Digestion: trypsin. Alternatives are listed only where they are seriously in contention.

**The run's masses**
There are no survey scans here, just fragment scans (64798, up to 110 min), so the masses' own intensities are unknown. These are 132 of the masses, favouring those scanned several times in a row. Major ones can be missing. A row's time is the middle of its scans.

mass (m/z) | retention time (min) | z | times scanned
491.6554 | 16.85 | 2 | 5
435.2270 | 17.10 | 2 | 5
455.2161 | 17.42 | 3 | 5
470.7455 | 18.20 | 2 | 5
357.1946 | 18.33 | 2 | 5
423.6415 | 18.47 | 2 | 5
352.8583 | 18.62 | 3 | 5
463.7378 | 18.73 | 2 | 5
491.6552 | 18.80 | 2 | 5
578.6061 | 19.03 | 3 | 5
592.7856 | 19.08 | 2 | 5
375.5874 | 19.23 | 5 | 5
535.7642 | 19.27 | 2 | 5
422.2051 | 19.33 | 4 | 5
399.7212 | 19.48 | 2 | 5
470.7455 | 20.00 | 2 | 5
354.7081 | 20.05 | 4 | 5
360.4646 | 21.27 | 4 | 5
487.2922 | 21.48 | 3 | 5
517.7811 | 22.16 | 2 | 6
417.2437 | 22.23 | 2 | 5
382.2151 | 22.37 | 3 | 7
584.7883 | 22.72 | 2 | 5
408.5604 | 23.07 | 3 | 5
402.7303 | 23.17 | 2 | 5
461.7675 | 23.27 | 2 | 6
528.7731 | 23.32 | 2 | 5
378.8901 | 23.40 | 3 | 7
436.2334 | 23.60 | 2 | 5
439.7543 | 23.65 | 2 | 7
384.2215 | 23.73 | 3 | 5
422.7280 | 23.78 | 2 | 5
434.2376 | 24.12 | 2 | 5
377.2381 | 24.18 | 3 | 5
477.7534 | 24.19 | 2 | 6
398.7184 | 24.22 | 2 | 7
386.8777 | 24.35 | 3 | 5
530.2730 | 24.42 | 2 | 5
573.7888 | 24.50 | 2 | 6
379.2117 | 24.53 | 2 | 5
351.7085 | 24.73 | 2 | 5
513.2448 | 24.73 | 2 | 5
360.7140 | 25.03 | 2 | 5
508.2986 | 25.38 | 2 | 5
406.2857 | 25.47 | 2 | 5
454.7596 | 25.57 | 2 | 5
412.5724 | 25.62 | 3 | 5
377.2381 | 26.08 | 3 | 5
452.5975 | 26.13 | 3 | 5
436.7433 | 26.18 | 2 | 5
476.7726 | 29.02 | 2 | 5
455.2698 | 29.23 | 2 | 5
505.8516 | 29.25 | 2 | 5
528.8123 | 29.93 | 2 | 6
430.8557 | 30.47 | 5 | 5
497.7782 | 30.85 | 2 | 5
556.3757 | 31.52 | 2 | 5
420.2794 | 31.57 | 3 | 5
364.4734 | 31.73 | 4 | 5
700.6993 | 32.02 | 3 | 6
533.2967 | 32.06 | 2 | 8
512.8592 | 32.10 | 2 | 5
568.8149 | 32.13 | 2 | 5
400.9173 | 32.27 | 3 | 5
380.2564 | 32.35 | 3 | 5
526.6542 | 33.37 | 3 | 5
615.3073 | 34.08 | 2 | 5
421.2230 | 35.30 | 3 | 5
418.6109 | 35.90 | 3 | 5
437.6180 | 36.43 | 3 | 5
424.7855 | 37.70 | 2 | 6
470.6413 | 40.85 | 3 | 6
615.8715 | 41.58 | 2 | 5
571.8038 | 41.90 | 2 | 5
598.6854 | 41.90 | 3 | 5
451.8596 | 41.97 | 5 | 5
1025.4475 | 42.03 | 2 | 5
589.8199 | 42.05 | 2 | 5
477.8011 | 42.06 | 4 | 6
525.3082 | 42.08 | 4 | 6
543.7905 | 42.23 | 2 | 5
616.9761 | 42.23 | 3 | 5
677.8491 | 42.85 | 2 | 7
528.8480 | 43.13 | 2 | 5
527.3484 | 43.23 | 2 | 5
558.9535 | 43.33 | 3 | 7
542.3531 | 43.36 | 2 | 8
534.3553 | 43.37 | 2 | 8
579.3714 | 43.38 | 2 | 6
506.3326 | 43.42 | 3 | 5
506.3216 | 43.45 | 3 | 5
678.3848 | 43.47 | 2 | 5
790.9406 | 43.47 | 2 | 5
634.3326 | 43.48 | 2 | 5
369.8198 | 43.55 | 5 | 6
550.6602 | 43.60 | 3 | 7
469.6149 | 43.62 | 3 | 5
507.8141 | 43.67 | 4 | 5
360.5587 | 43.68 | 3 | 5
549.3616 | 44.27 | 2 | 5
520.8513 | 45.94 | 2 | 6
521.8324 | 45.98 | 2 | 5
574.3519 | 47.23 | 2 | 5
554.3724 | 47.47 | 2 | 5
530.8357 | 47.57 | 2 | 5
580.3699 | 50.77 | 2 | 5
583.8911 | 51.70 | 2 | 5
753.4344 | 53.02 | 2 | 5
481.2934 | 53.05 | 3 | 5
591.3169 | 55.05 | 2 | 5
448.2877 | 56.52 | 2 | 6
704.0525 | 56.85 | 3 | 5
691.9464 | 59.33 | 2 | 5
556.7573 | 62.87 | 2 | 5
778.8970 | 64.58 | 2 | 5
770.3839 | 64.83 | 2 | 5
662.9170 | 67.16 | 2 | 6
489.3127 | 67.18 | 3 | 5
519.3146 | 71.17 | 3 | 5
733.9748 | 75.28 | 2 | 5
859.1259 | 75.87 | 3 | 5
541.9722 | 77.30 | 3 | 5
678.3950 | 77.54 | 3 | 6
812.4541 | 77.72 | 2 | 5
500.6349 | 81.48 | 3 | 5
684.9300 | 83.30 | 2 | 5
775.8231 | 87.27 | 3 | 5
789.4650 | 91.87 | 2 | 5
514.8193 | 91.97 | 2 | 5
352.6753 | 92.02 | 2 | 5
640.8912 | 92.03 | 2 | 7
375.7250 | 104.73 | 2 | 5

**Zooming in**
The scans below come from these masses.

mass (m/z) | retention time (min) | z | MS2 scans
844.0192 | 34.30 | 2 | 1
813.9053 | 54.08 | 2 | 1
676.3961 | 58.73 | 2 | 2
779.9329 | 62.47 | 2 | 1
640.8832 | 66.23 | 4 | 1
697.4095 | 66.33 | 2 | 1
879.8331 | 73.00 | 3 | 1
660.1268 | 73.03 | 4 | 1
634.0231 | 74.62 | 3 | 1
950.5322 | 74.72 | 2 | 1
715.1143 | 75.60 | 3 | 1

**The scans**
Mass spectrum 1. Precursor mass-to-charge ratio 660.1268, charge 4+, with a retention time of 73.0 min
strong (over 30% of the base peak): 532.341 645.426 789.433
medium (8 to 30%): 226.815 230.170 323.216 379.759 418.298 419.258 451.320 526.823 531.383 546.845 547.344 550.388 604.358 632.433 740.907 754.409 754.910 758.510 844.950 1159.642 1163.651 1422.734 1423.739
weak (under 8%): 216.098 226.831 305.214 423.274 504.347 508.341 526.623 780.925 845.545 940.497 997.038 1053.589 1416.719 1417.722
Matches:
- [TMTpro]-NIILSSQPGTDDRVTWVK[TMTpro] [secure]
Interpreted peaks: 451.320 y1, 550.388 y2, 546.845 y6++, 604.358 y7++, 740.907 y10++, 789.433 y11++, 526.623 y11+++, 940.497 y14++, 997.038 y15++, 1053.589 y16++, 419.258 b1, 532.341 b2, 645.426 b3, 758.510 b4, 845.545 b5, 780.925 y11-NH3++, 844.950 y12-NH3++, 504.347 a2, 216.098 internal-SQ, 305.214 intact tag

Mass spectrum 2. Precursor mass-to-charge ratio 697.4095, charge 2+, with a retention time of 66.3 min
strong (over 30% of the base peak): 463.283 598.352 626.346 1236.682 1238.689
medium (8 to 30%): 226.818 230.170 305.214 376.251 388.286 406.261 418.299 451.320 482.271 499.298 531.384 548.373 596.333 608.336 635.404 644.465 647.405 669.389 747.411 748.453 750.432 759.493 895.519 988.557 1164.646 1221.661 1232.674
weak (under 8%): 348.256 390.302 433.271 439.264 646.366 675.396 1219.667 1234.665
Matches:
- [TMTpro]-TLQTFPGIGR [probable]
Interpreted peaks: 499.298 y5, 646.366 y6, 747.411 y7, 988.557 y9, 406.261 b1, 647.405 b3, 748.453 b4, 895.519 b5, 482.271 y5-NH3, 305.214 intact tag

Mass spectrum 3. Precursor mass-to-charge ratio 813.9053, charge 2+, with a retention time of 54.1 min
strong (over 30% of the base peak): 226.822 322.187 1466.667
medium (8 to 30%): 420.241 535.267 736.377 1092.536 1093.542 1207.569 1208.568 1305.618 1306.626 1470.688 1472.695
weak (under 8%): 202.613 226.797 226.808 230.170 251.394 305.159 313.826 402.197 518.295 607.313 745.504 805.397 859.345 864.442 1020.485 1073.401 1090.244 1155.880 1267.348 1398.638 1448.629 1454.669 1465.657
Matches:
- [TMTpro]-DDAGTGAGAGLDFR [probable]
Interpreted peaks: 322.187 y2, 607.313 y5, 1092.536 y12, 1207.569 y13, 420.241 b1, 535.267 b2, 1020.485 b9, 1305.618 b12, 305.159 y2-NH3, 805.397 parent-NH3++, 1306.626 b12 13C

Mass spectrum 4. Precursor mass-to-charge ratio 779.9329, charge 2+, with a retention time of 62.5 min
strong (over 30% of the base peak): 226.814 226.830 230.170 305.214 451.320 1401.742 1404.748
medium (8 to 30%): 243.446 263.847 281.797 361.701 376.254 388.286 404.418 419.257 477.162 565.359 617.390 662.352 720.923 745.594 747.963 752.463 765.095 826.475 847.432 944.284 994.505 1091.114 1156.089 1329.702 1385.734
Matches:
- [TMTpro]-NGWANFNK[TMTpro] [secure]
Interpreted peaks: 451.320 y1, 565.359 y2, 826.475 y4, 419.257 b1, 662.352 b3, 847.432 b5, 994.505 b6, 305.214 intact tag

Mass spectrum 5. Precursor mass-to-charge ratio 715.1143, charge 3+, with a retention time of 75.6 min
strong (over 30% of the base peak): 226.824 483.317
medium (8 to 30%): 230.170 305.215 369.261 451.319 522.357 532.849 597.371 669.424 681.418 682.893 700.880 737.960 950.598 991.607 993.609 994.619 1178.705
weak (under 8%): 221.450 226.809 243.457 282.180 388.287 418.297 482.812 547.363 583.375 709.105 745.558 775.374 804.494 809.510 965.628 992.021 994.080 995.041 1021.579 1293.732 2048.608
Matches:
- [TMTpro]-K[TMTpro]LN[Deamidated]VEPALFAK[TMTpro] [secure]
Interpreted peaks: 451.319 y1, 522.357 y2, 669.424 y3, 950.598 y6, 1178.705 y8, 1293.732 y9, 369.261 b1++, 965.628 b3, 483.317 b3++, 532.849 b4++, 597.371 b5++, 681.418 b7++, 737.960 b8++, 709.105 parent-H2O+++, 282.180 internal-PAL, 305.215 intact tag

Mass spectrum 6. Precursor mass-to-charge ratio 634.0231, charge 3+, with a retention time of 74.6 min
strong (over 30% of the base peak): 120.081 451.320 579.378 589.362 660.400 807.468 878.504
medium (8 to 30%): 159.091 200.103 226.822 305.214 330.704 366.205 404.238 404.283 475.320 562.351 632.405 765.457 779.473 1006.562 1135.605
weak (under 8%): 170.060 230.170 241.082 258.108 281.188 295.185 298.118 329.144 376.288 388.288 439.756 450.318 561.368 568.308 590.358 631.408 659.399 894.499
Matches:
- [TMTpro]-VANAFAQEWQK[TMTpro] [secure]
Interpreted peaks: 451.320 y1, 579.378 y2, 765.457 y3, 894.499 y4, 404.283 b1, 475.320 b2, 589.362 b3, 660.400 b4, 807.468 b5, 878.504 b6, 1006.562 b7, 1135.605 b8, 562.351 y2-NH3, 376.288 a1, 561.368 a3, 632.405 a4, 779.473 a5, 200.103 internal-AQ, 258.108 internal-QE, 329.144 internal-AQE, 120.081 immonium F, 159.091 immonium W, 305.214 intact tag

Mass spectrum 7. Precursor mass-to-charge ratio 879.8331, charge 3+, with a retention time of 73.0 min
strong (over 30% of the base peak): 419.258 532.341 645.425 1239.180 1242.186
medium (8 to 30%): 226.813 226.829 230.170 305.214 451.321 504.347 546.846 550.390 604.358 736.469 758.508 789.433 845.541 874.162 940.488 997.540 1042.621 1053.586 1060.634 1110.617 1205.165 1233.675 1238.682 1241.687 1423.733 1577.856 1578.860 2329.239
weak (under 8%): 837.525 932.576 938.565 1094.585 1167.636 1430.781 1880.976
The same neutral mass as scan 1, at another charge and at about the same time. The peaks in common include scan 1's b5, y1, y2, y6++, y7++, y11++, y14++ and y16++.
Matches:
- [TMTpro]-NIILSSQPGTDDRVTWVK[TMTpro] [secure]
Interpreted peaks: 451.321 y1, 550.390 y2, 736.469 y3, 837.525 y4, 546.846 y6++, 604.358 y7++, 1577.856 y11, 789.433 y11++, 940.488 y14++, 1053.586 y16++, 419.258 b1, 532.341 b2, 645.425 b3, 758.508 b4, 845.541 b5, 932.576 b6, 1060.634 b7, 1430.781 b11, 1042.621 b7-H2O, 504.347 a2, 874.162 parent-NH3+++, 305.214 intact tag, 1578.860 y11 13C

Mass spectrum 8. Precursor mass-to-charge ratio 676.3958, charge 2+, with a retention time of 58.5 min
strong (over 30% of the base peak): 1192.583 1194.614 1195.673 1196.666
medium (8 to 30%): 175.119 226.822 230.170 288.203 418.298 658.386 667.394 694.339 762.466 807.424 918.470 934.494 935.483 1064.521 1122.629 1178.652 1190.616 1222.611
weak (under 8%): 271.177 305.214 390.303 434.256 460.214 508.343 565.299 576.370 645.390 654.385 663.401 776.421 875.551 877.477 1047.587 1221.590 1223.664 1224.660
Matches:
- [TMTpro]-LGTSVLTGGSR [secure]
Interpreted peaks: 175.119 y1, 776.421 y8, 877.477 y9, 934.494 y10, 418.298 b1, 576.370 b3, 663.401 b4, 762.466 b5, 875.551 b6, 460.214 y5-NH3, 645.390 b4-H2O, 390.303 a1, 667.394 parent-H2O++, 305.214 intact tag
Likely interfering peptide: [TMTpro]-EMEIQELR [z=2] - 288.203 y2, 565.299 b2, 658.386 y5, 694.339 b3, 807.424 b4, 918.470 y7, 935.483 b5, 1064.521 b6

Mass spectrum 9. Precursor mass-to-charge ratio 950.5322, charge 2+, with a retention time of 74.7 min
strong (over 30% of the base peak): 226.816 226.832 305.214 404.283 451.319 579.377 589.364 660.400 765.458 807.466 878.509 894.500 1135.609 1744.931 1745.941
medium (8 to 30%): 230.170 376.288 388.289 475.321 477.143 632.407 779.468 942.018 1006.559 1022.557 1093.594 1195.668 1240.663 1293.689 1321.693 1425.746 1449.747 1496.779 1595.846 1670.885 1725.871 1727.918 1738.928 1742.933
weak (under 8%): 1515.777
The same neutral mass as scan 6, in a different charge state and at about the same time. The peaks in common include scan 6's b5, b6, b7, b8, y1, y2, y3 and y4.
Matches:
- [TMTpro]-VANAFAQEWQK[TMTpro] [secure]
Interpreted peaks: 451.319 y1, 579.377 y2, 765.458 y3, 894.500 y4, 1022.557 y5, 1093.594 y6, 1240.663 y7, 1425.746 y9, 1496.779 y10, 404.283 b1, 475.321 b2, 589.364 b3, 660.400 b4, 807.466 b5, 878.509 b6, 1006.559 b7, 1135.609 b8, 1321.693 b9, 1449.747 b10, 1293.689 y8-H2O, 376.288 a1, 632.407 a4, 779.468 a5, 942.018 parent-NH3++, 305.214 intact tag

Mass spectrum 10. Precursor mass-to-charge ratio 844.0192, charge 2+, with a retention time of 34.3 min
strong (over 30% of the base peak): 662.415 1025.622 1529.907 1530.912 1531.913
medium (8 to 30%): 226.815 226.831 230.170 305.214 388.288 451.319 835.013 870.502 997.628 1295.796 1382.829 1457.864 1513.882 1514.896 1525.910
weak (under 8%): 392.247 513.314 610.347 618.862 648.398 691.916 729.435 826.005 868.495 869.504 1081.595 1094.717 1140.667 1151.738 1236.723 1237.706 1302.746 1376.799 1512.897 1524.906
Matches:
- [TMTpro]-SGSGK[TMTpro]PNK[TMTpro] [secure]
Interpreted peaks: 451.319 y1, 662.415 y3, 1094.717 y4, 1151.738 y5, 1295.796 y7, 648.398 y7++, 392.247 b1, 1025.622 b5, 513.314 b5++, 1236.723 b7, 618.862 b7++, 610.347 b7-NH3++, 997.628 a5, 835.013 parent-H2O++, 305.214 intact tag

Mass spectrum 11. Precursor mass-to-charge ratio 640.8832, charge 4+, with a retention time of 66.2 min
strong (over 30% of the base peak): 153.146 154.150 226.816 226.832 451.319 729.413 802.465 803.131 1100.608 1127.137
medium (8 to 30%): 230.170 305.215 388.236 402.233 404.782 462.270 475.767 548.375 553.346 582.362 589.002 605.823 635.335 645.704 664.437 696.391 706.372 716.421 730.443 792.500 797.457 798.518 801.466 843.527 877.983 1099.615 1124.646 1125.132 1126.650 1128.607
Matches:
- [TMTpro]-SDAGATNLSITSAALK[TMTpro]K[TMTpro] [uncertain]
Interpreted peaks: 451.319 y1, 635.335 b4, 706.372 b5, 305.215 intact tag

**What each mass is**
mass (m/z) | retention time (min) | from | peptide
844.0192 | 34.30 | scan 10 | [TMTpro]-SGSGK[TMTpro]PNK[TMTpro]
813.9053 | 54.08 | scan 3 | [TMTpro]-DDAGTGAGAGLDFR
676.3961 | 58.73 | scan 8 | [TMTpro]-LGTSVLTGGSR
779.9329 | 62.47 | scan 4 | [TMTpro]-NGWANFNK[TMTpro]
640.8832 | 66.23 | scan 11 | [TMTpro]-SDAGATNLSITSAALK[TMTpro]K[TMTpro] (uncertain)
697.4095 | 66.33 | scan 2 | [TMTpro]-TLQTFPGIGR
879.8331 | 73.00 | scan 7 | [TMTpro]-NIILSSQPGTDDRVTWVK[TMTpro]
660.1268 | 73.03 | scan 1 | [TMTpro]-NIILSSQPGTDDRVTWVK[TMTpro]
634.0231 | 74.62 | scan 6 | [TMTpro]-VANAFAQEWQK[TMTpro]
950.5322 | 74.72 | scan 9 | [TMTpro]-VANAFAQEWQK[TMTpro]
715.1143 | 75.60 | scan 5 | [TMTpro]-K[TMTpro]LN[Deamidated]VEPALFAK[TMTpro]